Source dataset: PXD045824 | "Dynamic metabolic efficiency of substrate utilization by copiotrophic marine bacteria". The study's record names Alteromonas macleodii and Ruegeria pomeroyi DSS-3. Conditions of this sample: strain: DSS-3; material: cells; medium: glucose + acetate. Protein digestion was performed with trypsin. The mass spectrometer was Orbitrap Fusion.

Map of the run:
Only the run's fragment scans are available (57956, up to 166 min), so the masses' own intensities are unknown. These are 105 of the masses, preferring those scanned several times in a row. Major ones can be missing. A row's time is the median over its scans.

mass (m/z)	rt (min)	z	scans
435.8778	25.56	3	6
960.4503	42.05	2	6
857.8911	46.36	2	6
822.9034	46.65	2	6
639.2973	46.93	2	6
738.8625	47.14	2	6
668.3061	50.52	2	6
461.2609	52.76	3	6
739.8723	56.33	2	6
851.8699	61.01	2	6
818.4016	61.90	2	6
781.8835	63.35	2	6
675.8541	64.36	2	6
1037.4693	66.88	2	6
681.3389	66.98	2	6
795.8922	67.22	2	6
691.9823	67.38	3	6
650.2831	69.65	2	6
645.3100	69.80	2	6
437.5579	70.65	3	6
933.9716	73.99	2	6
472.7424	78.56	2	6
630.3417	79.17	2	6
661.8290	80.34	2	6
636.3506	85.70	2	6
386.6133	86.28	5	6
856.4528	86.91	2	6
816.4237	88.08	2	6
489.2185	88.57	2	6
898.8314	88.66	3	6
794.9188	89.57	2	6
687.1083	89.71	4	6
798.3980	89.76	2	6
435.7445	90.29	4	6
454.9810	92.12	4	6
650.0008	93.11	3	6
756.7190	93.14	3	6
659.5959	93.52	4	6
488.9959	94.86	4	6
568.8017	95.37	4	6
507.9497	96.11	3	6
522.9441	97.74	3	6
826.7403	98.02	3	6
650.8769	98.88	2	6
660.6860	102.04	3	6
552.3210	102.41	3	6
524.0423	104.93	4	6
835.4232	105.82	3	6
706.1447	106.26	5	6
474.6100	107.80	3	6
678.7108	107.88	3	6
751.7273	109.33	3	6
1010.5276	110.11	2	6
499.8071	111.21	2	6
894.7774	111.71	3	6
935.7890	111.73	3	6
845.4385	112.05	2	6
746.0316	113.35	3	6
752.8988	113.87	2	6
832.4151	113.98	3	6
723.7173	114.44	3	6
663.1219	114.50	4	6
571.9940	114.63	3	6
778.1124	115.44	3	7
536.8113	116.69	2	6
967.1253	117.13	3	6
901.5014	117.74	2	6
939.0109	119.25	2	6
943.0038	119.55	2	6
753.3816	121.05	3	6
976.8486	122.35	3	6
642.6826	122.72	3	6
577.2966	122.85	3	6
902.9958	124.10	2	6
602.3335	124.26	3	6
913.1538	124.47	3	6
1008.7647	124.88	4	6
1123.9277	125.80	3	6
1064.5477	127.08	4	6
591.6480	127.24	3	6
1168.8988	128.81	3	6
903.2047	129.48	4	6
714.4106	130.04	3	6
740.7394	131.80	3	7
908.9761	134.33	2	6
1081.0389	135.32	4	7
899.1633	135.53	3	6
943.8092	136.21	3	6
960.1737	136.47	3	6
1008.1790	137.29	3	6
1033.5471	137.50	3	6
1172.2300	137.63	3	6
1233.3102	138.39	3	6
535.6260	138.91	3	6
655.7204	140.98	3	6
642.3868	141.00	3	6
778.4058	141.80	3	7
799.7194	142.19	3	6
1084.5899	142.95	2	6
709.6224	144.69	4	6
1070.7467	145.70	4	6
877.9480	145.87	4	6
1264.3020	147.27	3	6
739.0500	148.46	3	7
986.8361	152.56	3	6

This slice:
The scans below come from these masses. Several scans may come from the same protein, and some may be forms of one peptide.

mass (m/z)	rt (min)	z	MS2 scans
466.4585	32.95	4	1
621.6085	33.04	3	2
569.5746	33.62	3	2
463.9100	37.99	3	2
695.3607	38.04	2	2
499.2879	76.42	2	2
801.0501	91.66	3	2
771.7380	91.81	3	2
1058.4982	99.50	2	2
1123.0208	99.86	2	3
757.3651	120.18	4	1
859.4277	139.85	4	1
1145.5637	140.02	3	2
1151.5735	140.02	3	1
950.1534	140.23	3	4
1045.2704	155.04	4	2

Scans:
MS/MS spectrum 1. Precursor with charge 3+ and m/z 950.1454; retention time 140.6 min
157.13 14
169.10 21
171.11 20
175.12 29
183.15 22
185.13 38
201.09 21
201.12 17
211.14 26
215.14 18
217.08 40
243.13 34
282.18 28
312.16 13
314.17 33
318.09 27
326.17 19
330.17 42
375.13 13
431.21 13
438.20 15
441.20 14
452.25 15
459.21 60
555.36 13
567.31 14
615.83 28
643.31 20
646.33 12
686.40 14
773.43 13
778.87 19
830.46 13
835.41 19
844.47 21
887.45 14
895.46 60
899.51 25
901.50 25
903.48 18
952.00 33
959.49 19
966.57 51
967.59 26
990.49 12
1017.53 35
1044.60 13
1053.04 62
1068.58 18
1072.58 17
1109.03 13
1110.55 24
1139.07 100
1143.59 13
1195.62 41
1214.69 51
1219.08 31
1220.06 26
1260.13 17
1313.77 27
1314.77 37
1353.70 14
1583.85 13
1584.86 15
Sequence: TDIEIGDAMIPAIYDLVDRTPLC[Carbamidomethyl]TR
Probability: 0.99
Fragment matches:
157.13 14 n/a
169.10 21 n/a
171.11 20 n/a
175.12 29 y1
183.15 22 n/a
185.13 38 n/a
201.09 21 n/a
201.12 17 n/a
211.14 26 n/a
215.14 18 n/a
217.08 40 b2
243.13 34 n/a
282.18 28 int(IPA)
312.16 13 b3-H2O
314.17 33 n/a
318.09 27 n/a
326.17 19 n/a
330.17 42 b3
375.13 13 int(GDAM)
431.21 13 a4
438.20 15 n/a
441.20 14 b4-H2O
452.25 15 y7 2+
459.21 60 b4
555.36 13 n/a
567.31 14 n/a
615.83 28 y10 2+
643.31 20 n/a
646.33 12 y5
686.40 14 n/a
773.43 13 n/a
778.87 19 n/a
830.46 13 n/a
835.41 19 n/a
844.47 21 n/a
887.45 14 n/a
895.46 60 y15 2+
899.51 25 n/a
901.50 25 n/a
903.48 18 y7
952.00 33 y16 2+
959.49 19 n/a
966.57 51 n/a
967.59 26 n/a
990.49 12 n/a
1017.53 35 y17 2+
1044.60 13 n/a
1053.04 62 y18 2+
1068.58 18 n/a
1072.58 17 n/a
1109.03 13 n/a
1110.55 24 y19 2+
1139.07 100 y20 2+
1143.59 13 n/a
1195.62 41 y21 2+
1214.69 51 n/a
1219.08 31 n/a
1220.06 26 n/a
1260.13 17 y22 2+
1313.77 27 n/a
1314.77 37 n/a
1353.70 14 n/a
1583.85 13 n/a
1584.86 15 n/a

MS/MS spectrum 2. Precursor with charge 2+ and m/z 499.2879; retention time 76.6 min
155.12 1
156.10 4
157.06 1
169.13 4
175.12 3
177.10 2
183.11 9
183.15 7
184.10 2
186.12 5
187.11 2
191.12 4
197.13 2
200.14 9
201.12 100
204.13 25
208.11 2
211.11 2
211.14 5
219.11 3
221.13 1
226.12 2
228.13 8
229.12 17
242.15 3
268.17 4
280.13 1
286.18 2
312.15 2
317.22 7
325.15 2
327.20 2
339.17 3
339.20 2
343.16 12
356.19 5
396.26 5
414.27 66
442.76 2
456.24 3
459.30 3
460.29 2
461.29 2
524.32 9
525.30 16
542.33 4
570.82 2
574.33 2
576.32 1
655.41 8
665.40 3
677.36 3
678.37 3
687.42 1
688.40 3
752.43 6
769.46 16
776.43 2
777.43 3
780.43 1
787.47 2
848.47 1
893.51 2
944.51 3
Sequence: DLNLQPLGK
Probability: 0.99
Fragment matches:
155.12 1 n/a
156.10 4 n/a
157.06 1 n/a
169.13 4 n/a
175.12 3 n/a
177.10 2 n/a
183.11 9 n/a
183.15 7 int(PL-CO)
184.10 2 n/a
186.12 5 y2-H2O
187.11 2 y2-NH3
191.12 4 n/a
197.13 2 n/a
200.14 9 int(LN-CO)
201.12 100 a2
204.13 25 y2
208.11 2 n/a
211.11 2 b2-H2O
211.14 5 int(PL)
219.11 3 n/a
221.13 1 n/a
226.12 2 int(QP)
228.13 8 int(LN)
229.12 17 b2
242.15 3 int(LQ)
268.17 4 int(PLG)
280.13 1 n/a
286.18 2 n/a
312.15 2 n/a
317.22 7 y3
325.15 2 b3-H2O
327.20 2 n/a
339.17 3 n/a
339.20 2 int(LQP)
343.16 12 b3
356.19 5 int(NLQ)
396.26 5 y4-H2O
414.27 66 y4
442.76 2 n/a
456.24 3 b4
459.30 3 n/a
460.29 2 n/a
461.29 2 n/a
524.32 9 n/a
525.30 16 y5-NH3
542.33 4 y5
570.82 2 n/a
574.33 2 n/a
576.32 1 n/a
655.41 8 y6
665.40 3 n/a
677.36 3 n/a
678.37 3 n/a
687.42 1 n/a
688.40 3 n/a
752.43 6 y7-NH3
769.46 16 y7
776.43 2 b7-H2O
777.43 3 n/a
780.43 1 n/a
787.47 2 n/a
848.47 1 n/a
893.51 2 n/a
944.51 3 n/a
Likely also present: AATNPVDAALDGVRK, 3+, precursor 499.94. Ions: y4 at 459.30, y5 at 574.33, y6 at 687.42, y9 at 944.51

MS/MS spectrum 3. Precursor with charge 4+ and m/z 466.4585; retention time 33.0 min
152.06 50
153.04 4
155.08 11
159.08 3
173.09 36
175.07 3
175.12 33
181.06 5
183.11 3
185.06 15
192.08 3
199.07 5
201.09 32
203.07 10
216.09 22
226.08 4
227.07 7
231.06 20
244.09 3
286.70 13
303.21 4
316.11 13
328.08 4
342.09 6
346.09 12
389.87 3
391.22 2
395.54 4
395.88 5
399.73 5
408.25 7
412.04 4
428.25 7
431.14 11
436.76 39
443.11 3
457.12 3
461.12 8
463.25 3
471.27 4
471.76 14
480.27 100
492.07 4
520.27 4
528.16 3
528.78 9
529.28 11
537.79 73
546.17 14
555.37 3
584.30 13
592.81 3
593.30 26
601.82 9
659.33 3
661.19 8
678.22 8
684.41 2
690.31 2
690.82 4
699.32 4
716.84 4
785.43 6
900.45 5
Sequence: AEDDDDQDSGNELRKR
Probability: 0.99
Fragment matches:
152.06 50 n/a
153.04 4 n/a
155.08 11 n/a
159.08 3 n/a
173.09 36 a2
175.07 3 int(DS-CO)
175.12 33 y1
181.06 5 n/a
183.11 3 n/a
185.06 15 int(DS-H2O)
192.08 3 n/a
199.07 5 n/a
201.09 32 b2
203.07 10 int(DS)
216.09 22 n/a
226.08 4 n/a
227.07 7 n/a
231.06 20 int(DD)
244.09 3 int(DQ)
286.70 13 y4 2+
303.21 4 y2
316.11 13 b3
328.08 4 n/a
342.09 6 n/a
346.09 12 int(DDD)
389.87 3 n/a
391.22 2 n/a
395.54 4 n/a
395.88 5 n/a
399.73 5 y6-NH3 2+
408.25 7 y6 2+
412.04 4 n/a
428.25 7 y7-NH3 2+
431.14 11 b4
436.76 39 y7 2+
443.11 3 n/a
457.12 3 n/a
461.12 8 int(DDDD)
463.25 3 n/a
471.27 4 y8-H2O 2+
471.76 14 y8-NH3 2+
480.27 100 y8 2+
492.07 4 n/a
520.27 4 n/a
528.16 3 b5-H2O
528.78 9 y9-H2O 2+
529.28 11 y9-NH3 2+
537.79 73 y9 2+
546.17 14 b5
555.37 3 y4-NH3
584.30 13 n/a
592.81 3 y10-H2O 2+
593.30 26 y10-NH3 2+
601.82 9 y10 2+
659.33 3 y11 2+
661.19 8 b6
678.22 8 n/a
684.41 2 y5-NH3
690.31 2 n/a
690.82 4 n/a
699.32 4 n/a
716.84 4 y12 2+
785.43 6 n/a
900.45 5 n/a

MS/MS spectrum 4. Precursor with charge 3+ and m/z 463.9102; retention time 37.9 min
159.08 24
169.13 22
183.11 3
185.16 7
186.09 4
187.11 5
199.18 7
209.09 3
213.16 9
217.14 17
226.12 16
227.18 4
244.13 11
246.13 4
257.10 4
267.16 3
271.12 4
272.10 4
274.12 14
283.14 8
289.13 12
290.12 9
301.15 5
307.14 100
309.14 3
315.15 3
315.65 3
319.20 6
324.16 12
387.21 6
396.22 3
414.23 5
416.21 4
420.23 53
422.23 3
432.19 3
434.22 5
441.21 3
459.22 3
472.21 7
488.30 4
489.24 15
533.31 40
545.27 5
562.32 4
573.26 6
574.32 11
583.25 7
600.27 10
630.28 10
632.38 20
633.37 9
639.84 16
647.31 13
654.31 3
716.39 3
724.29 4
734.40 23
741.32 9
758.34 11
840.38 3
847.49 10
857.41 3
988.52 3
Sequence: SADKGNGQVIIC[Carbamidomethyl]K
Probability: 0.99
Fragment matches:
159.08 24 b2
169.13 22 n/a
183.11 3 n/a
185.16 7 int(VI-CO)
186.09 4 int(GQ)
187.11 5 n/a
199.18 7 int(II-CO)
209.09 3 n/a
213.16 9 int(VI)
217.14 17 n/a
226.12 16 n/a
227.18 4 int(II)
244.13 11 int(DK)
246.13 4 int(IC[Carbamidomethyl]-CO)
257.10 4 n/a
267.16 3 y4 2+
271.12 4 n/a
272.10 4 n/a
274.12 14 int(IC[Carbamidomethyl])
283.14 8 n/a
289.13 12 y2-H2O
290.12 9 y2-NH3
301.15 5 int(DKG)
307.14 100 y2
309.14 3 n/a
315.15 3 n/a
315.65 3 b7 2+
319.20 6 n/a
324.16 12 n/a
387.21 6 int(IIC[Carbamidomethyl])
396.22 3 n/a
414.23 5 n/a
416.21 4 n/a
420.23 53 y3
422.23 3 n/a
432.19 3 n/a
434.22 5 n/a
441.21 3 b5-H2O
459.22 3 b5
472.21 7 n/a
488.30 4 n/a
489.24 15 n/a
533.31 40 y4
545.27 5 n/a
562.32 4 n/a
573.26 6 b6
574.32 11 n/a
583.25 7 n/a
600.27 10 n/a
630.28 10 b7
632.38 20 y5
633.37 9 n/a
639.84 16 n/a
647.31 13 n/a
654.31 3 n/a
716.39 3 n/a
724.29 4 n/a
734.40 23 n/a
741.32 9 b8-NH3
758.34 11 b8
840.38 3 b9-NH3
847.49 10 n/a
857.41 3 b9
988.52 3 y9

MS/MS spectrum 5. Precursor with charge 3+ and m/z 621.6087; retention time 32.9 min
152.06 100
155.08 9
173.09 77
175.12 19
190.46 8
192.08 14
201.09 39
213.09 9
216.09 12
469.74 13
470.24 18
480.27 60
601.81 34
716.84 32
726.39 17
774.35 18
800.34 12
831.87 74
The same neutral mass as scan 3, at another charge and at about the same time. Recurring here: that scan's b2, y1, y8 2+, y10 2+ and y12 2+.
Sequence: AEDDDDQDSGNELRKR
Probability: 0.90
Fragment matches:
152.06 100 n/a
155.08 9 n/a
173.09 77 a2
175.12 19 y1
190.46 8 n/a
192.08 14 n/a
201.09 39 b2
213.09 9 n/a
216.09 12 n/a
469.74 13 n/a
470.24 18 n/a
480.27 60 y8 2+
601.81 34 y10 2+
716.84 32 y12 2+
726.39 17 n/a
774.35 18 y13 2+
800.34 12 n/a
831.87 74 y14 2+

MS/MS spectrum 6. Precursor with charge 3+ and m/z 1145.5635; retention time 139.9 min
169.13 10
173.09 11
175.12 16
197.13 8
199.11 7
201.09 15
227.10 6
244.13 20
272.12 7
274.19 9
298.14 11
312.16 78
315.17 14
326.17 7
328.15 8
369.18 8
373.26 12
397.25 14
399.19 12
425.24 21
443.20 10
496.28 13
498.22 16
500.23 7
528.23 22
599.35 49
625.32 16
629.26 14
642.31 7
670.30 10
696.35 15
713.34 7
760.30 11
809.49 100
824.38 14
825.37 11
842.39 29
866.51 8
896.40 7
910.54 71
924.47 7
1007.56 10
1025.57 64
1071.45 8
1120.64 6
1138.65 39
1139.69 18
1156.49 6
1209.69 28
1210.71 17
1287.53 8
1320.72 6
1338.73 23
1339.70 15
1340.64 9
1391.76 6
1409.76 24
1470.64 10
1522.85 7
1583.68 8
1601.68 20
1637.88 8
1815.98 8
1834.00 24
Sequence: TAAAPTEAEPAEAEMMPVDIAEALDTPLPEVVR
Probability: 0.99
Fragment matches:
169.13 10 int(PV-CO)
173.09 11 b2
175.12 16 y1
197.13 8 int(PV)
199.11 7 int(PT)
201.09 15 int(EA)
227.10 6 int(EP)
244.13 20 b3
272.12 7 int(AEA)
274.19 9 y2
298.14 11 int(AEP)
312.16 78 int(PVD)
315.17 14 b4
326.17 7 int(PEV)
328.15 8 n/a
369.18 8 int(AEPA)
373.26 12 y3
397.25 14 n/a
399.19 12 int(APTE)
425.24 21 int(PVDI)
443.20 10 int(MPVD)
496.28 13 int(PVDIA)
498.22 16 int(PAEAE)
500.23 7 n/a
528.23 22 int(PTEAE)
599.35 49 y5
625.32 16 int(PVDIAE)
629.26 14 int(PAEAEM)
642.31 7 b7
670.30 10 n/a
696.35 15 n/a
713.34 7 b8
760.30 11 n/a
809.49 100 y7
824.38 14 b9-H2O
825.37 11 n/a
842.39 29 b9
866.51 8 n/a
896.40 7 n/a
910.54 71 y8
924.47 7 n/a
1007.56 10 n/a
1025.57 64 y9
1071.45 8 n/a
1120.64 6 y10-H2O
1138.65 39 y10
1139.69 18 n/a
1156.49 6 n/a
1209.69 28 y11
1210.71 17 n/a
1287.53 8 n/a
1320.72 6 y12-H2O
1338.73 23 y12
1339.70 15 n/a
1340.64 9 n/a
1391.76 6 y13-H2O
1409.76 24 y13
1470.64 10 b15
1522.85 7 y14
1583.68 8 b16-H2O
1601.68 20 b16
1637.88 8 y15
1815.98 8 y17-H2O
1834.00 24 y17

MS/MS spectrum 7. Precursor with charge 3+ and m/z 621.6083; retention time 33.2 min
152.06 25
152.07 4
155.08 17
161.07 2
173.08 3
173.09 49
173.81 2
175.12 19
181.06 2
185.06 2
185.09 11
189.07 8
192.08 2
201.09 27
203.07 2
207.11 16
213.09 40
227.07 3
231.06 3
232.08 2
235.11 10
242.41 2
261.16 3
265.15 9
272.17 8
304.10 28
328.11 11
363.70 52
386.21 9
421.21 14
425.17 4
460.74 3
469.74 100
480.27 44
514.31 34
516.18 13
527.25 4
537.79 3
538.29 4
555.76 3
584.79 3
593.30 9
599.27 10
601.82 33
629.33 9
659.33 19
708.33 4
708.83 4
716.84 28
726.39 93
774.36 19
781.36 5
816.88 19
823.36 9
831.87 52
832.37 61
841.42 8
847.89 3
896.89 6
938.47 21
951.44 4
Same precursor as scan 5 and at about the same time. The peaks in common include scan 5's b2, y1, y8 2+, y10 2+, y12 2+, y13 2+ and y14 2+.
Sequence: AEDDDDQDSGNELRKR
Probability: 0.99
Fragment matches:
152.06 25 n/a
152.07 4 n/a
155.08 17 n/a
161.07 2 n/a
173.08 3 n/a
173.09 49 a2
173.81 2 n/a
175.12 19 y1
181.06 2 n/a
185.06 2 n/a
185.09 11 n/a
189.07 8 n/a
192.08 2 n/a
201.09 27 b2
203.07 2 n/a
207.11 16 n/a
213.09 40 n/a
227.07 3 n/a
231.06 3 n/a
232.08 2 n/a
235.11 10 n/a
242.41 2 n/a
261.16 3 n/a
265.15 9 n/a
272.17 8 n/a
304.10 28 n/a
328.11 11 n/a
363.70 52 n/a
386.21 9 n/a
421.21 14 n/a
425.17 4 n/a
460.74 3 n/a
469.74 100 n/a
480.27 44 y8 2+
514.31 34 n/a
516.18 13 n/a
527.25 4 n/a
537.79 3 y9 2+
538.29 4 n/a
555.76 3 n/a
584.79 3 n/a
593.30 9 y10-NH3 2+
599.27 10 n/a
601.82 33 y10 2+
629.33 9 n/a
659.33 19 y11 2+
708.33 4 y12-NH3 2+
708.83 4 y12-NH3 2+ iso1
716.84 28 y12 2+
726.39 93 n/a
774.36 19 y13 2+
781.36 5 n/a
816.88 19 n/a
823.36 9 y14-NH3 2+
831.87 52 y14 2+
832.37 61 y14 2+ iso1
841.42 8 n/a
847.89 3 n/a
896.89 6 n/a
938.47 21 n/a
951.44 4 n/a

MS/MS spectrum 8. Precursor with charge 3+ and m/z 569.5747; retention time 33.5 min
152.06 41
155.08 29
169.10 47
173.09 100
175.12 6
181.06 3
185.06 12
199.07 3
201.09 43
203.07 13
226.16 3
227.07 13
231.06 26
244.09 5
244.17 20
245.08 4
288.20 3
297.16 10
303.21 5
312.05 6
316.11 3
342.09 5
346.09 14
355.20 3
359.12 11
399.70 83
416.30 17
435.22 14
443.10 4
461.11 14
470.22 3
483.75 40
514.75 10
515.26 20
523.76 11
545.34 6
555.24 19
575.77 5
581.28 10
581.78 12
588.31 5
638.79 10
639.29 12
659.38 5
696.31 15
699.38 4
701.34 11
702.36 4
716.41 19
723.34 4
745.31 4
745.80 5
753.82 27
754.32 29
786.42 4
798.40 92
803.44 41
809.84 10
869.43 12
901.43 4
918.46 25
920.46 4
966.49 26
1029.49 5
Compared with scan 7, the neutral mass is about 156.10 Da lighter. Recurring here: scan 7's b2. Moved by the same mass, divided by the ion's charge: scan 7's y10 2+ to 523.76 (y9 2+ here), y11 2+ to 581.28 (y10 2+ here), y12 2+ to 638.79 (y11 2+ here), y13 2+ to 696.31 (y12 2+ here), y14 2+ to 753.82 (y13 2+ here).
Sequence: AEDDDDQDSGNELRK
Probability: 0.99
Fragment matches:
152.06 41 n/a
155.08 29 n/a
169.10 47 n/a
173.09 100 a2
175.12 6 n/a
181.06 3 n/a
185.06 12 n/a
199.07 3 n/a
201.09 43 b2
203.07 13 n/a
226.16 3 n/a
227.07 13 n/a
231.06 26 n/a
244.09 5 n/a
244.17 20 n/a
245.08 4 n/a
288.20 3 n/a
297.16 10 n/a
303.21 5 y2
312.05 6 n/a
316.11 3 b3
342.09 5 n/a
346.09 14 int(DDD)
355.20 3 n/a
359.12 11 int(DDQ)
399.70 83 n/a
416.30 17 y3
435.22 14 n/a
443.10 4 n/a
461.11 14 int(DDDD)
470.22 3 n/a
483.75 40 n/a
514.75 10 n/a
515.26 20 y9-NH3 2+
523.76 11 y9 2+
545.34 6 y4
555.24 19 n/a
575.77 5 n/a
581.28 10 y10 2+
581.78 12 y10 2+ iso1
588.31 5 n/a
638.79 10 y11 2+
639.29 12 y11 2+ iso1
659.38 5 y5
696.31 15 y12 2+
699.38 4 y6-NH3
701.34 11 n/a
702.36 4 n/a
716.41 19 y6
723.34 4 n/a
745.31 4 y13-NH3 2+
745.80 5 n/a
753.82 27 y13 2+
754.32 29 y13 2+ iso1
786.42 4 n/a
798.40 92 n/a
803.44 41 y7
809.84 10 n/a
869.43 12 n/a
901.43 4 y8-NH3
918.46 25 y8
920.46 4 n/a
966.49 26 n/a
1029.49 5 y9-NH3

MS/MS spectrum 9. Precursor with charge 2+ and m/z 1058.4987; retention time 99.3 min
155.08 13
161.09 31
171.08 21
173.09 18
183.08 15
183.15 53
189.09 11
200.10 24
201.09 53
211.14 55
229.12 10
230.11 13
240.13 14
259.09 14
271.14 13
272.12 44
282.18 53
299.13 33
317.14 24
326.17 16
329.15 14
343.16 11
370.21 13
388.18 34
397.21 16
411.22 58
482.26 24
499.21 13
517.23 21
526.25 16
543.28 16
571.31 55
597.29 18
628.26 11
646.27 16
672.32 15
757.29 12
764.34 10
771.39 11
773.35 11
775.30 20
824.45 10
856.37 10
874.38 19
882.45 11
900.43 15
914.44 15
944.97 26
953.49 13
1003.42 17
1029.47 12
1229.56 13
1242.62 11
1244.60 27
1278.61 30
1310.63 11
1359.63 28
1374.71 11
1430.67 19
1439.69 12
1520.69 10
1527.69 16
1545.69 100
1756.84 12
Sequence: STQAEEEVEKLDADPLAEAA
Probability: 0.99
Fragment matches:
155.08 13 n/a
161.09 31 y2
171.08 21 b2-H2O
173.09 18 int(AE-CO)
183.08 15 int(AE-H2O)
183.15 53 int(PL-CO)
189.09 11 b2
200.10 24 int(QA)
201.09 53 int(AE)
211.14 55 int(PL)
229.12 10 int(EV)
230.11 13 int(TQ)
240.13 14 n/a
259.09 14 int(EE)
271.14 13 n/a
272.12 44 y3-H2O
282.18 53 int(PLA)
299.13 33 b3-H2O
317.14 24 b3
326.17 16 int(DPL)
329.15 14 int(QAE)
343.16 11 y4-H2O
370.21 13 n/a
388.18 34 b4
397.21 16 int(ADPL)
411.22 58 int(PLAE)
482.26 24 int(PLAEA)
499.21 13 b5-H2O
517.23 21 b5
526.25 16 n/a
543.28 16 n/a
571.31 55 y6
597.29 18 n/a
628.26 11 b6-H2O
646.27 16 b6
672.32 15 n/a
757.29 12 n/a
764.34 10 b14-H2O 2+
771.39 11 n/a
773.35 11 b14 2+
775.30 20 b7
824.45 10 n/a
856.37 10 b8-H2O
874.38 19 b8
882.45 11 n/a
900.43 15 y17 2+
914.44 15 n/a
944.97 26 n/a
953.49 13 n/a
1003.42 17 b9
1029.47 12 n/a
1229.56 13 n/a
1242.62 11 y12
1244.60 27 b11
1278.61 30 n/a
1310.63 11 n/a
1359.63 28 b12
1374.71 11 n/a
1430.67 19 b13
1439.69 12 n/a
1520.69 10 n/a
1527.69 16 b14-H2O
1545.69 100 b14
1756.84 12 n/a

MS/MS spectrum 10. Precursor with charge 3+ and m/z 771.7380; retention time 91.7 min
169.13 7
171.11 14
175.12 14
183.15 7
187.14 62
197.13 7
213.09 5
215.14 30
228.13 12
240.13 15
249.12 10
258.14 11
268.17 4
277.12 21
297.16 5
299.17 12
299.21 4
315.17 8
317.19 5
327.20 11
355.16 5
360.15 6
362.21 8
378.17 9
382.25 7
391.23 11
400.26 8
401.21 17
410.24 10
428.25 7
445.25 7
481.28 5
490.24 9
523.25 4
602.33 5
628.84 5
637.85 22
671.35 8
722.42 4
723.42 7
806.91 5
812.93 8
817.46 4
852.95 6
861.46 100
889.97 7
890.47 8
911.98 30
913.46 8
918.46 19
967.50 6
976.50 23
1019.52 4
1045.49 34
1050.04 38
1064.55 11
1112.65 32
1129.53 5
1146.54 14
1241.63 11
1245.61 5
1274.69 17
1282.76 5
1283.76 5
Sequence: TLFETPGAVRPVLC[Carbamidomethyl]TPEQAAR
Probability: 0.99
Fragment matches:
169.13 7 n/a
171.11 14 int(AV)
175.12 14 y1
183.15 7 n/a
187.14 62 a2
197.13 7 b2-H2O
213.09 5 n/a
215.14 30 b2
228.13 12 int(GAV)
240.13 15 n/a
249.12 10 int(FE-CO)
258.14 11 n/a
268.17 4 n/a
277.12 21 int(FE)
297.16 5 n/a
299.17 12 n/a
299.21 4 n/a
315.17 8 n/a
317.19 5 n/a
327.20 11 n/a
355.16 5 int(PEQ)
360.15 6 int(FET-H2O)
362.21 8 b3
378.17 9 int(FET)
382.25 7 n/a
391.23 11 n/a
400.26 8 n/a
401.21 17 n/a
410.24 10 n/a
428.25 7 n/a
445.25 7 y4
481.28 5 n/a
490.24 9 n/a
523.25 4 n/a
602.33 5 n/a
628.84 5 n/a
637.85 22 n/a
671.35 8 y6
722.42 4 n/a
723.42 7 n/a
806.91 5 n/a
812.93 8 y15 2+
817.46 4 n/a
852.95 6 y16-NH3 2+
861.46 100 y16 2+
889.97 7 n/a
890.47 8 n/a
911.98 30 y17 2+
913.46 8 n/a
918.46 19 n/a
967.50 6 y18-H2O 2+
976.50 23 y18 2+
1019.52 4 n/a
1045.49 34 n/a
1050.04 38 y19 2+
1064.55 11 n/a
1112.65 32 n/a
1129.53 5 n/a
1146.54 14 n/a
1241.63 11 y11
1245.61 5 n/a
1274.69 17 n/a
1282.76 5 n/a
1283.76 5 n/a

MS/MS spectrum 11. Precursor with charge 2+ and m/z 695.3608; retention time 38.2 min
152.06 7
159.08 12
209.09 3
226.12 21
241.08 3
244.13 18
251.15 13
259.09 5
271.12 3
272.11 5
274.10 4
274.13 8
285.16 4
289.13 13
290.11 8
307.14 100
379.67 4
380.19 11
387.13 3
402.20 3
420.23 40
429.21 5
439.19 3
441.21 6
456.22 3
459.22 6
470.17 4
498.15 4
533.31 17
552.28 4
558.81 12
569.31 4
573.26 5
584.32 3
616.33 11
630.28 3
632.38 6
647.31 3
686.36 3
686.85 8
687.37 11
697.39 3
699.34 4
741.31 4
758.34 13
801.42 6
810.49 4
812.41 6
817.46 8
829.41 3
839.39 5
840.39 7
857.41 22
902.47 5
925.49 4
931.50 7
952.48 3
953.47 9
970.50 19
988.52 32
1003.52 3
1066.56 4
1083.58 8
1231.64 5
Same neutral mass as scan 4, at another charge and at about the same time. The peaks in common include scan 4's b7, b8, b9, y2, y3, y4, y5 and y9.
Sequence: SADKGNGQVIIC[Carbamidomethyl]K
Probability: 0.99
Fragment matches:
152.06 7 n/a
159.08 12 b2
209.09 3 n/a
226.12 21 n/a
241.08 3 n/a
244.13 18 int(DK)
251.15 13 n/a
259.09 5 n/a
271.12 3 n/a
272.11 5 n/a
274.10 4 b3
274.13 8 n/a
285.16 4 int(GQV)
289.13 13 y2-H2O
290.11 8 y2-NH3
307.14 100 y2
379.67 4 b8 2+
380.19 11 n/a
387.13 3 n/a
402.20 3 b4
420.23 40 y3
429.21 5 b9 2+
439.19 3 n/a
441.21 6 b5-H2O
456.22 3 n/a
459.22 6 b5
470.17 4 n/a
498.15 4 n/a
533.31 17 y4
552.28 4 n/a
558.81 12 y10 2+
569.31 4 n/a
573.26 5 b6
584.32 3 n/a
616.33 11 y11 2+
630.28 3 b7
632.38 6 y5
647.31 3 n/a
686.36 3 parent-H2O 2+
686.85 8 parent-NH3 2+
687.37 11 n/a
697.39 3 n/a
699.34 4 n/a
741.31 4 b8-NH3
758.34 13 b8
801.42 6 n/a
810.49 4 n/a
812.41 6 n/a
817.46 8 y7
829.41 3 a9
839.39 5 b9-H2O
840.39 7 b9-NH3
857.41 22 b9
902.47 5 n/a
925.49 4 n/a
931.50 7 y8
952.48 3 b10-H2O
953.47 9 b10-NH3
970.50 19 b10
988.52 32 y9
1003.52 3 n/a
1066.56 4 b11-NH3
1083.58 8 b11
1231.64 5 y11

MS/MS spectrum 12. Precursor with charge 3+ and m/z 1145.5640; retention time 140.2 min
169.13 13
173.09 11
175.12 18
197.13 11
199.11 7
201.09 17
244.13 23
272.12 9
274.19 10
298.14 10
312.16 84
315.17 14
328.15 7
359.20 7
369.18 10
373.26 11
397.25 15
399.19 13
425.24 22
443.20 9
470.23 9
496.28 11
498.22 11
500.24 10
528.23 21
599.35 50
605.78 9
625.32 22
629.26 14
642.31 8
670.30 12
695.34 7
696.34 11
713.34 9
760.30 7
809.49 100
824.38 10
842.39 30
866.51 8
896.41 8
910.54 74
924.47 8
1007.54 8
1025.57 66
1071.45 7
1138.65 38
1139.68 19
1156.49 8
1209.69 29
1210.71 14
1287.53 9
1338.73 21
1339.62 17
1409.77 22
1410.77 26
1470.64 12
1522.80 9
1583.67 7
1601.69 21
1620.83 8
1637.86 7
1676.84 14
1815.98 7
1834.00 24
Same precursor as scan 6 and at about the same time. Recurring here: scan 6's y8, y9, y10, y11, y12, y13, y15 and y17.
Sequence: TAAAPTEAEPAEAEMMPVDIAEALDTPLPEVVR
Probability: 0.99
Fragment matches:
169.13 13 int(PV-CO)
173.09 11 b2
175.12 18 y1
197.13 11 int(PV)
199.11 7 int(PT)
201.09 17 int(EA)
244.13 23 b3
272.12 9 int(AEA)
274.19 10 y2
298.14 10 int(AEP)
312.16 84 int(PVD)
315.17 14 b4
328.15 7 int(PTE)
359.20 7 n/a
369.18 10 int(AEPA)
373.26 11 y3
397.25 15 n/a
399.19 13 int(APTE)
425.24 22 int(PVDI)
443.20 9 int(MPVD)
470.23 9 n/a
496.28 11 int(PVDIA)
498.22 11 int(PAEAE)
500.24 10 n/a
528.23 21 int(PTEAE)
599.35 50 y5
605.78 9 n/a
625.32 22 int(PVDIAE)
629.26 14 int(PAEAEM)
642.31 8 b7
670.30 12 n/a
695.34 7 b8-H2O
696.34 11 n/a
713.34 9 b8
760.30 7 n/a
809.49 100 y7
824.38 10 b9-H2O
842.39 30 b9
866.51 8 n/a
896.41 8 n/a
910.54 74 y8
924.47 8 n/a
1007.54 8 y9-H2O
1025.57 66 y9
1071.45 7 n/a
1138.65 38 y10
1139.68 19 n/a
1156.49 8 n/a
1209.69 29 y11
1210.71 14 n/a
1287.53 9 n/a
1338.73 21 y12
1339.62 17 n/a
1409.77 22 y13
1410.77 26 y13 iso1
1470.64 12 b15
1522.80 9 n/a
1583.67 7 b16-H2O
1601.69 21 b16
1620.83 8 n/a
1637.86 7 y15
1676.84 14 n/a
1815.98 7 y17-H2O
1834.00 24 y17

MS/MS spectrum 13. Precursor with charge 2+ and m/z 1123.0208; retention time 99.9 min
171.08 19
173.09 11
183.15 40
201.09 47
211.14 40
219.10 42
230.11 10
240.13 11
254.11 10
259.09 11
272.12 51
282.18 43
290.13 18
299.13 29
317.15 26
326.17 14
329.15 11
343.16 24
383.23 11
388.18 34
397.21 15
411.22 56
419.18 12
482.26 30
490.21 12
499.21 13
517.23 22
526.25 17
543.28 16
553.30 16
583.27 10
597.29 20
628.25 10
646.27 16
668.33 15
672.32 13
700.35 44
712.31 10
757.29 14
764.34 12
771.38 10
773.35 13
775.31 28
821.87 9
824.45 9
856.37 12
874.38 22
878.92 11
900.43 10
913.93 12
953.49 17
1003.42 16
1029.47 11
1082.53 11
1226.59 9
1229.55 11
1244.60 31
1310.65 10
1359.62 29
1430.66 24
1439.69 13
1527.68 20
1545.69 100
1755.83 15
Relative to scan 9, the neutral mass is about 129.04 Da heavier. Recurring here: scan 9's b7, b8, b9, b11, b12, b13, b14 and b14 2+. Moved by the same mass: scan 9's y2 to 290.13 (y3 here), y6 to 700.35 (y7 here).
Sequence: STQAEEEVEKLDADPLAEAAE
Probability: 0.99
Fragment matches:
171.08 19 b2-H2O
173.09 11 n/a
183.15 40 int(PL-CO)
201.09 47 y2-H2O
211.14 40 int(PL)
219.10 42 y2
230.11 10 int(TQ)
240.13 11 n/a
254.11 10 n/a
259.09 11 int(EE)
272.12 51 y3-H2O
282.18 43 int(PLA)
290.13 18 y3
299.13 29 b3-H2O
317.15 26 b3
326.17 14 int(DPL)
329.15 11 int(QAE)
343.16 24 int(AEAA)
383.23 11 n/a
388.18 34 b4
397.21 15 int(ADPL)
411.22 56 int(PLAE)
419.18 12 y4
482.26 30 int(PLAEA)
490.21 12 y5
499.21 13 b5-H2O
517.23 22 b5
526.25 17 n/a
543.28 16 n/a
553.30 16 int(PLAEAA)
583.27 10 n/a
597.29 20 n/a
628.25 10 b6-H2O
646.27 16 b6
668.33 15 n/a
672.32 13 n/a
700.35 44 y7
712.31 10 n/a
757.29 14 b7-H2O
764.34 12 b14-H2O 2+
771.38 10 n/a
773.35 13 b14 2+
775.31 28 b7
821.87 9 b15 2+
824.45 9 n/a
856.37 12 b8-H2O
874.38 22 b8
878.92 11 n/a
900.43 10 n/a
913.93 12 b17 2+
953.49 17 n/a
1003.42 16 b9
1029.47 11 n/a
1082.53 11 n/a
1226.59 9 b11-H2O
1229.55 11 n/a
1244.60 31 b11
1310.65 10 n/a
1359.62 29 b12
1430.66 24 b13
1439.69 13 n/a
1527.68 20 b14-H2O
1545.69 100 b14
1755.83 15 b16

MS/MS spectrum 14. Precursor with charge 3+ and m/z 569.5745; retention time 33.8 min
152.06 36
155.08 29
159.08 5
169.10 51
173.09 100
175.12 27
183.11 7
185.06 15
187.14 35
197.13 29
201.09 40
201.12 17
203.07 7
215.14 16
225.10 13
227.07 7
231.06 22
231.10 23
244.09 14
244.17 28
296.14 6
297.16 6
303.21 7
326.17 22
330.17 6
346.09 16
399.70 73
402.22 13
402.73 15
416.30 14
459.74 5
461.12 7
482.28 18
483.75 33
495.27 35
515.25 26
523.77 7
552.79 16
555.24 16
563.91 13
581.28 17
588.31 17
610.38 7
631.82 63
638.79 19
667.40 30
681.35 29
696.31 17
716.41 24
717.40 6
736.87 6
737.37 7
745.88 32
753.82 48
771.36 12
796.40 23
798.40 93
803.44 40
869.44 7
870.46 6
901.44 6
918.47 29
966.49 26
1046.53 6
Same precursor as scan 8 and at about the same time. The peaks in common include scan 8's y6, y7, y8, y9 2+, y10 2+, y11 2+, y12 2+ and y13 2+.
Sequence: AEDDDDQDSGNELRK
Probability: 0.99
Fragment matches:
152.06 36 n/a
155.08 29 n/a
159.08 5 n/a
169.10 51 n/a
173.09 100 a2
175.12 27 n/a
183.11 7 n/a
185.06 15 n/a
187.14 35 n/a
197.13 29 n/a
201.09 40 b2
201.12 17 n/a
203.07 7 n/a
215.14 16 n/a
225.10 13 n/a
227.07 7 n/a
231.06 22 n/a
231.10 23 n/a
244.09 14 n/a
244.17 28 n/a
296.14 6 n/a
297.16 6 n/a
303.21 7 y2
326.17 22 n/a
330.17 6 n/a
346.09 16 int(DDD)
399.70 73 n/a
402.22 13 y7 2+
402.73 15 n/a
416.30 14 y3
459.74 5 y8 2+
461.12 7 int(DDDD)
482.28 18 n/a
483.75 33 n/a
495.27 35 n/a
515.25 26 y9-NH3 2+
523.77 7 y9 2+
552.79 16 n/a
555.24 16 n/a
563.91 13 parent-NH3 3+
581.28 17 y10 2+
588.31 17 n/a
610.38 7 n/a
631.82 63 n/a
638.79 19 y11 2+
667.40 30 n/a
681.35 29 n/a
696.31 17 y12 2+
716.41 24 y6
717.40 6 n/a
736.87 6 n/a
737.37 7 n/a
745.88 32 n/a
753.82 48 y13 2+
771.36 12 n/a
796.40 23 n/a
798.40 93 n/a
803.44 40 y7
869.44 7 n/a
870.46 6 n/a
901.44 6 y8-NH3
918.47 29 y8
966.49 26 n/a
1046.53 6 y9

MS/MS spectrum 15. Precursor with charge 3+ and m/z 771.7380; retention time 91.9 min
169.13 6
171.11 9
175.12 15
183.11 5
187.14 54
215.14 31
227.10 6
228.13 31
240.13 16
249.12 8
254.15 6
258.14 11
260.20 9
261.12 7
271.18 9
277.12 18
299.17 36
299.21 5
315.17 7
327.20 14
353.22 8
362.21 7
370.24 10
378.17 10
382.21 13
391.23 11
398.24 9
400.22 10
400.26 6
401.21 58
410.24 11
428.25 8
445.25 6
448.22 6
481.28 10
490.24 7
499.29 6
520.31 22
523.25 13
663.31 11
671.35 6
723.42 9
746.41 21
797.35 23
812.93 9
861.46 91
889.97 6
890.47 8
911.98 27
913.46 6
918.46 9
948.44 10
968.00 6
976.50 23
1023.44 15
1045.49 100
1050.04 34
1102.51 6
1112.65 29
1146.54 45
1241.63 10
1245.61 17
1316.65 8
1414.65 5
Same precursor as scan 10 and at about the same time. Recurring here: scan 10's y4, y6, y11, y15 2+, y16 2+, y17 2+, y18 2+ and y19 2+.
Sequence: TLFETPGAVRPVLC[Carbamidomethyl]TPEQAAR
Probability: 0.99
Fragment matches:
169.13 6 n/a
171.11 9 int(AV)
175.12 15 y1
183.11 5 n/a
187.14 54 a2
215.14 31 b2
227.10 6 int(PE)
228.13 31 int(GAV)
240.13 16 n/a
249.12 8 int(FE-CO)
254.15 6 n/a
258.14 11 n/a
260.20 9 n/a
261.12 7 n/a
271.18 9 n/a
277.12 18 int(FE)
299.17 36 n/a
299.21 5 n/a
315.17 7 n/a
327.20 14 n/a
353.22 8 n/a
362.21 7 b3
370.24 10 n/a
378.17 10 int(FET)
382.21 13 n/a
391.23 11 n/a
398.24 9 n/a
400.22 10 n/a
400.26 6 n/a
401.21 58 n/a
410.24 11 n/a
428.25 8 n/a
445.25 6 y4
448.22 6 n/a
481.28 10 n/a
490.24 7 n/a
499.29 6 n/a
520.31 22 n/a
523.25 13 n/a
663.31 11 n/a
671.35 6 y6
723.42 9 n/a
746.41 21 n/a
797.35 23 n/a
812.93 9 y15 2+
861.46 91 y16 2+
889.97 6 n/a
890.47 8 n/a
911.98 27 y17 2+
913.46 6 n/a
918.46 9 n/a
948.44 10 n/a
968.00 6 n/a
976.50 23 y18 2+
1023.44 15 n/a
1045.49 100 n/a
1050.04 34 y19 2+
1102.51 6 n/a
1112.65 29 n/a
1146.54 45 n/a
1241.63 10 y11
1245.61 17 n/a
1316.65 8 n/a
1414.65 5 n/a
Likely also present: KGFDSFDPEPYLK, 2+, precursor 771.88. Ions: y2 at 260.20, b4 at 448.22, y4 at 520.31, y6 at 746.41, b7 at 797.35, b9 at 1023.44, y12 at 1414.65

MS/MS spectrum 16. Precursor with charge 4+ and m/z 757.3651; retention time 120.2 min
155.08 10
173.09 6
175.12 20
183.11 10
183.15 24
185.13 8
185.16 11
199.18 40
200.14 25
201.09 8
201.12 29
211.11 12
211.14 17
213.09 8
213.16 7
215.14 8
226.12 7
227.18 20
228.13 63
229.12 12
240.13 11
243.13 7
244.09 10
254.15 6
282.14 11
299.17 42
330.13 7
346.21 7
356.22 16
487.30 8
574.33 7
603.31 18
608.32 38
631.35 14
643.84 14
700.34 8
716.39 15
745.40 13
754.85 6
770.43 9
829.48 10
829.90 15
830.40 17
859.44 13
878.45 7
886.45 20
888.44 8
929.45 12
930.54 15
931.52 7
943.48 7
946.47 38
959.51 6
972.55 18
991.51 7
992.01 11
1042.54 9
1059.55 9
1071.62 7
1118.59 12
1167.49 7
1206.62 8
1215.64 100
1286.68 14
Sequence: none found

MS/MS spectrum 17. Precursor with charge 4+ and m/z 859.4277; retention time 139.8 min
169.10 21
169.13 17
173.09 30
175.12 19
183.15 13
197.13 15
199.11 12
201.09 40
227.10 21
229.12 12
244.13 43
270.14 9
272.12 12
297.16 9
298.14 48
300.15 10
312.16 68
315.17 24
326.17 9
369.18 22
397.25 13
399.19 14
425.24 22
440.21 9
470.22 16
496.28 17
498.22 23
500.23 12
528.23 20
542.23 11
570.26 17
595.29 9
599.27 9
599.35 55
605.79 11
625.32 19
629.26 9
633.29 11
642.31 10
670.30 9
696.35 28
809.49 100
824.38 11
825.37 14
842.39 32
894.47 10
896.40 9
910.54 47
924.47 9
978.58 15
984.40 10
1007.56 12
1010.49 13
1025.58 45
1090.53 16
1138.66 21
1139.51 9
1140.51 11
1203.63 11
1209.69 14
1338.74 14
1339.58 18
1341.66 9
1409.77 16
The same neutral mass as scan 12, in a different charge state and at about the same time. The peaks in common include that scan's y5, y7, y8, y9, y10, y11, y12 and y13.
Sequence: TAAAPTEAEPAEAEMMPVDIAEALDTPLPEVVR
Probability: 0.90
Fragment matches:
169.10 21 int(AP)
169.13 17 int(PV-CO)
173.09 30 b2
175.12 19 y1
183.15 13 n/a
197.13 15 int(PV)
199.11 12 int(PT)
201.09 40 int(EA)
227.10 21 int(EP)
229.12 12 int(DI)
244.13 43 b3
270.14 9 int(APT)
272.12 12 int(AEA)
297.16 9 b4-H2O
298.14 48 int(AEP)
300.15 10 n/a
312.16 68 int(PVD)
315.17 24 b4
326.17 9 int(PEV)
369.18 22 int(AEPA)
397.25 13 n/a
399.19 14 int(APTE)
425.24 22 int(PVDI)
440.21 9 n/a
470.22 16 n/a
496.28 17 int(PVDIA)
498.22 23 int(PAEAE)
500.23 12 n/a
528.23 20 n/a
542.23 11 n/a
570.26 17 n/a
595.29 9 n/a
599.27 9 n/a
599.35 55 y5
605.79 11 n/a
625.32 19 int(PVDIAE)
629.26 9 int(PAEAEM)
633.29 11 n/a
642.31 10 b7
670.30 9 n/a
696.35 28 n/a
809.49 100 y7
824.38 11 b9-H2O
825.37 14 n/a
842.39 32 b9
894.47 10 n/a
896.40 9 n/a
910.54 47 y8
924.47 9 n/a
978.58 15 n/a
984.40 10 n/a
1007.56 12 y9-H2O
1010.49 13 b11
1025.58 45 y9
1090.53 16 n/a
1138.66 21 y10
1139.51 9 b12
1140.51 11 b12 iso1
1203.63 11 n/a
1209.69 14 y11
1338.74 14 y12
1339.58 18 n/a
1341.66 9 n/a
1409.77 16 y13

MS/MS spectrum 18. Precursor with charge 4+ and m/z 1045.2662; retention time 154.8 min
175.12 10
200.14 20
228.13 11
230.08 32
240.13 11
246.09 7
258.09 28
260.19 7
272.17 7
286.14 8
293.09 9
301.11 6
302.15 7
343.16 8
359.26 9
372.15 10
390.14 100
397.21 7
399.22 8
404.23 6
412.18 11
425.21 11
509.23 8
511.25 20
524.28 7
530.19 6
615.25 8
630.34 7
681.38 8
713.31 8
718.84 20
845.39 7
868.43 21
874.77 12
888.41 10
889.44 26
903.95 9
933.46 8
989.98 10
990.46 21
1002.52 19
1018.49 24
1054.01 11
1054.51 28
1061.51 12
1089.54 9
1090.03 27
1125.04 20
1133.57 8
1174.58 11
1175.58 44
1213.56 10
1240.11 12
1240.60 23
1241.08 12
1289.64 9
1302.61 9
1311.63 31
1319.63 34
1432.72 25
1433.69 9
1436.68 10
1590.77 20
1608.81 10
Sequence: unassigned

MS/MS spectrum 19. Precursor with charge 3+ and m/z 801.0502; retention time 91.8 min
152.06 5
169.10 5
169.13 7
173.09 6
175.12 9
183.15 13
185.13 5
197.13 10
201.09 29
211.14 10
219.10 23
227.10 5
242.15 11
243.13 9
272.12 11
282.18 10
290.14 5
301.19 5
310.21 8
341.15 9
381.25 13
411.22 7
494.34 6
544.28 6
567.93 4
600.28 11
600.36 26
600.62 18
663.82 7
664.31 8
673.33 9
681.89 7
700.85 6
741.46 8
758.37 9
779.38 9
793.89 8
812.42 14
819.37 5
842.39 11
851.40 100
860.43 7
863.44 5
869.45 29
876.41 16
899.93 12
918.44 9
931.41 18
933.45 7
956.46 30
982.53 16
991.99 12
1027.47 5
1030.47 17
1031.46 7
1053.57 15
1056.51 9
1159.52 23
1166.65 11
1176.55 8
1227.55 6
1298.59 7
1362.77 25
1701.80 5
Relative to scan 13, this peptide measures about 156.10 Da heavier. The peaks in common include that scan's y2 and y3. Shifted by that mass: scan 13's b4 to 544.28 (b5 here), b5 to 673.33 (b6 here), b7 to 931.41 (b8 here), b8 to 1030.47 (b9 here), b9 to 1159.52 (b10 here).
Sequence: RSTQAEEEVEKLDADPLAEAAE
Probability: 0.99
Fragment matches:
152.06 5 n/a
169.10 5 n/a
169.13 7 n/a
173.09 6 n/a
175.12 9 n/a
183.15 13 int(PL-CO)
185.13 5 int(LA)
197.13 10 n/a
201.09 29 y2-H2O
211.14 10 int(PL)
219.10 23 y2
227.10 5 n/a
242.15 11 n/a
243.13 9 n/a
272.12 11 y3-H2O
282.18 10 int(PLA)
290.14 5 y3
301.19 5 n/a
310.21 8 n/a
341.15 9 n/a
381.25 13 n/a
411.22 7 int(PLAE)
494.34 6 n/a
544.28 6 b5
567.93 4 n/a
600.28 11 n/a
600.36 26 n/a
600.62 18 n/a
663.82 7 n/a
664.31 8 n/a
673.33 9 b6
681.89 7 n/a
700.85 6 b12 2+
741.46 8 n/a
758.37 9 b13 2+
779.38 9 n/a
793.89 8 b14 2+
812.42 14 n/a
819.37 5 n/a
842.39 11 b15-H2O 2+
851.40 100 b15 2+
860.43 7 n/a
863.44 5 n/a
869.45 29 n/a
876.41 16 n/a
899.93 12 b16 2+
918.44 9 n/a
931.41 18 b8
933.45 7 n/a
956.46 30 b17 2+
982.53 16 n/a
991.99 12 b18 2+
1027.47 5 n/a
1030.47 17 b9
1031.46 7 n/a
1053.57 15 n/a
1056.51 9 b19 2+
1159.52 23 b10
1166.65 11 n/a
1176.55 8 n/a
1227.55 6 n/a
1298.59 7 n/a
1362.77 25 n/a
1701.80 5 b15

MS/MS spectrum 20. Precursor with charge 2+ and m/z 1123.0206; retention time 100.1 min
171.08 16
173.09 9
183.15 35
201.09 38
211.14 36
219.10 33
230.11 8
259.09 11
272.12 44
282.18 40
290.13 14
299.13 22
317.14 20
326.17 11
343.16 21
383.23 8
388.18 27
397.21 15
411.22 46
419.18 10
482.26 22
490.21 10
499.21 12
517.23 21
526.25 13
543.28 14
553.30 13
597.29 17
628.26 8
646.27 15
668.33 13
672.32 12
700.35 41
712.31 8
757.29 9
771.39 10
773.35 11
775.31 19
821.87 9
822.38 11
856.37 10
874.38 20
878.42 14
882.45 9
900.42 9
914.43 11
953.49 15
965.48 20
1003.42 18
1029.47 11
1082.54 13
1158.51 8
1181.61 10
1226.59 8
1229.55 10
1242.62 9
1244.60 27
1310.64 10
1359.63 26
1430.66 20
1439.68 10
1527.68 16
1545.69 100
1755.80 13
The same precursor as scan 13 and at about the same time. Shared peaks include scan 13's b14, b14 2+, b15 2+, y2, y3, y4, y5 and y7.
Sequence: STQAEEEVEKLDADPLAEAAE
Probability: 0.99
Fragment matches:
171.08 16 b2-H2O
173.09 9 n/a
183.15 35 int(PL-CO)
201.09 38 y2-H2O
211.14 36 int(PL)
219.10 33 y2
230.11 8 int(TQ)
259.09 11 int(EE)
272.12 44 y3-H2O
282.18 40 int(PLA)
290.13 14 y3
299.13 22 b3-H2O
317.14 20 b3
326.17 11 int(DPL)
343.16 21 int(AEAA)
383.23 8 n/a
388.18 27 b4
397.21 15 int(ADPL)
411.22 46 int(PLAE)
419.18 10 y4
482.26 22 int(PLAEA)
490.21 10 y5
499.21 12 b5-H2O
517.23 21 b5
526.25 13 n/a
543.28 14 n/a
553.30 13 int(PLAEAA)
597.29 17 n/a
628.26 8 b6-H2O
646.27 15 b6
668.33 13 n/a
672.32 12 n/a
700.35 41 y7
712.31 8 n/a
757.29 9 b7-H2O
771.39 10 n/a
773.35 11 b14 2+
775.31 19 b7
821.87 9 b15 2+
822.38 11 b15 2+ iso1
856.37 10 b8-H2O
874.38 20 b8
878.42 14 b16 2+
882.45 9 n/a
900.42 9 n/a
914.43 11 n/a
953.49 15 n/a
965.48 20 n/a
1003.42 18 b9
1029.47 11 n/a
1082.54 13 n/a
1158.51 8 n/a
1181.61 10 n/a
1226.59 8 b11-H2O
1229.55 10 n/a
1242.62 9 y12
1244.60 27 b11
1310.64 10 n/a
1359.63 26 b12
1430.66 20 b13
1439.68 10 n/a
1527.68 16 b14-H2O
1545.69 100 b14
1755.80 13 n/a

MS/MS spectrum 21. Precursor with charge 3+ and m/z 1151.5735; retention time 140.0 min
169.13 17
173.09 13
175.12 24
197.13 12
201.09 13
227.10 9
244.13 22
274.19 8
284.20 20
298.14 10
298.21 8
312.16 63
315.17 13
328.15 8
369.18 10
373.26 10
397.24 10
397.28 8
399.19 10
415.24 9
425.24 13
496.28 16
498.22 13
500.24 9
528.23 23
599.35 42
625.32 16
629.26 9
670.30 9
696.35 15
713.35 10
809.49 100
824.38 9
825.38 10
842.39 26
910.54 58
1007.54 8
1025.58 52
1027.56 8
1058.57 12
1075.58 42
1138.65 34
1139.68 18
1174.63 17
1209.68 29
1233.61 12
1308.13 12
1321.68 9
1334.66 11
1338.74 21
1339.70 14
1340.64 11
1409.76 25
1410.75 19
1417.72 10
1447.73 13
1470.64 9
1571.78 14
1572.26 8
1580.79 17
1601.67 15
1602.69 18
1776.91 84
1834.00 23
Sequence: TAAAPTEAEPAEAEMM[Oxidation]PVDIAEALDTPLPEVVR as its M+2 isotope
Probability: 0.80
Close rivals: TAAAPTEAEPAEAEM[Oxidation]MPVDIAEALDTPLPEVVR as its M+2 isotope (prob. 0.05)
Same sequence; the site is what is uncertain.
Fragment matches (best match):
169.13 17 int(PV-CO)
173.09 13 b2
175.12 24 y1
197.13 12 int(PV)
201.09 13 int(EA)
227.10 9 int(EP)
244.13 22 b3
274.19 8 y2
284.20 20 n/a
298.14 10 int(AEP)
298.21 8 n/a
312.16 63 int(PVD)
315.17 13 b4
328.15 8 int(PTE)
369.18 10 int(AEPA)
373.26 10 y3
397.24 10 n/a
397.28 8 n/a
399.19 10 int(APTE)
415.24 9 n/a
425.24 13 n/a
496.28 16 int(PVDIA)
498.22 13 int(PAEAE)
500.24 9 n/a
528.23 23 int(PTEAE)
599.35 42 y5
625.32 16 int(PVDIAE)
629.26 9 int(PAEAEM)
670.30 9 n/a
696.35 15 n/a
713.35 10 b8
809.49 100 y7
824.38 9 b9-H2O
825.38 10 b9-H2O iso1
842.39 26 b9
910.54 58 y8
1007.54 8 n/a
1025.58 52 n/a
1027.56 8 n/a
1058.57 12 n/a
1075.58 42 n/a
1138.65 34 y10
1139.68 18 n/a
1174.63 17 n/a
1209.68 29 y11
1233.61 12 n/a
1308.13 12 n/a
1321.68 9 n/a
1334.66 11 n/a
1338.74 21 y12
1339.70 14 n/a
1340.64 11 n/a
1409.76 25 y13
1410.75 19 n/a
1417.72 10 n/a
1447.73 13 n/a
1470.64 9 b15
1571.78 14 n/a
1572.26 8 n/a
1580.79 17 n/a
1601.67 15 n/a
1602.69 18 n/a
1776.91 84 n/a
1834.00 23 y17

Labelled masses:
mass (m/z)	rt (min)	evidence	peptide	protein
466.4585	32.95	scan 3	AEDDDDQDSGNELRKR	DNA-binding protein HU, putative (Q5LQ84)
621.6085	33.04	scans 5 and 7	AEDDDDQDSGNELRKR	DNA-binding protein HU, putative (Q5LQ84)
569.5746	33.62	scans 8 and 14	AEDDDDQDSGNELRK	DNA-binding protein HU, putative (Q5LQ84)
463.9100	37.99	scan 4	SADKGNGQVIIC[Carbamidomethyl]K	DNA-binding protein HU, putative (Q5LQ84)
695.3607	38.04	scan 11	SADKGNGQVIIC[Carbamidomethyl]K	DNA-binding protein HU, putative (Q5LQ84)
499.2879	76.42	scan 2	DLNLQPLGK	DNA-binding protein HU, putative (Q5LQ84)
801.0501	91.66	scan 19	RSTQAEEEVEKLDADPLAEAAE	DNA-binding protein HU, putative (Q5LQ84)
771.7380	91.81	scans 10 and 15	TLFETPGAVRPVLC[Carbamidomethyl]TPEQAAR	lpxC
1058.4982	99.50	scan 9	STQAEEEVEKLDADPLAEAA	DNA-binding protein HU, putative (Q5LQ84)
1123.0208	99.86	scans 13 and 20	STQAEEEVEKLDADPLAEAAE	DNA-binding protein HU, putative (Q5LQ84)
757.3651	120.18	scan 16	no label	-
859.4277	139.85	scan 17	TAAAPTEAEPAEAEMMPVDIAEALDTPLPEVVR	DNA-binding protein HU, putative (Q5LQ84)
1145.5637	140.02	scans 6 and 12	TAAAPTEAEPAEAEMMPVDIAEALDTPLPEVVR	DNA-binding protein HU, putative (Q5LQ84)
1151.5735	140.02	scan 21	TAAAPTEAEPAEAEMM[Oxidation]PVDIAEALDTPLPEVVR as its M+2 isotope (site uncertain)	DNA-binding protein HU, putative (Q5LQ84)
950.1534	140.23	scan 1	TDIEIGDAMIPAIYDLVDRTPLC[Carbamidomethyl]TR	lpxC
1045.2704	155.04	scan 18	no label	-

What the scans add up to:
- Scans 1, 10 and 15: 2 peptides of UDP-3-O-acyl-N-acetylglucosamine deacetylase (lpxC, Q5LU53). These scans cover residues 40-64 and 271-291 of its 306 residues.
- Scans 2, 3, 4, 5, 6, 7, 8, 9, 11, 12, 13, 14, 17, 19, 20 and 21: 8 peptides of DNA-binding protein HU, putative (SPO2612, Q5LQ84). These scans cover residues 29-77, 114-122, 128-140 and 143-164 of its 164 residues.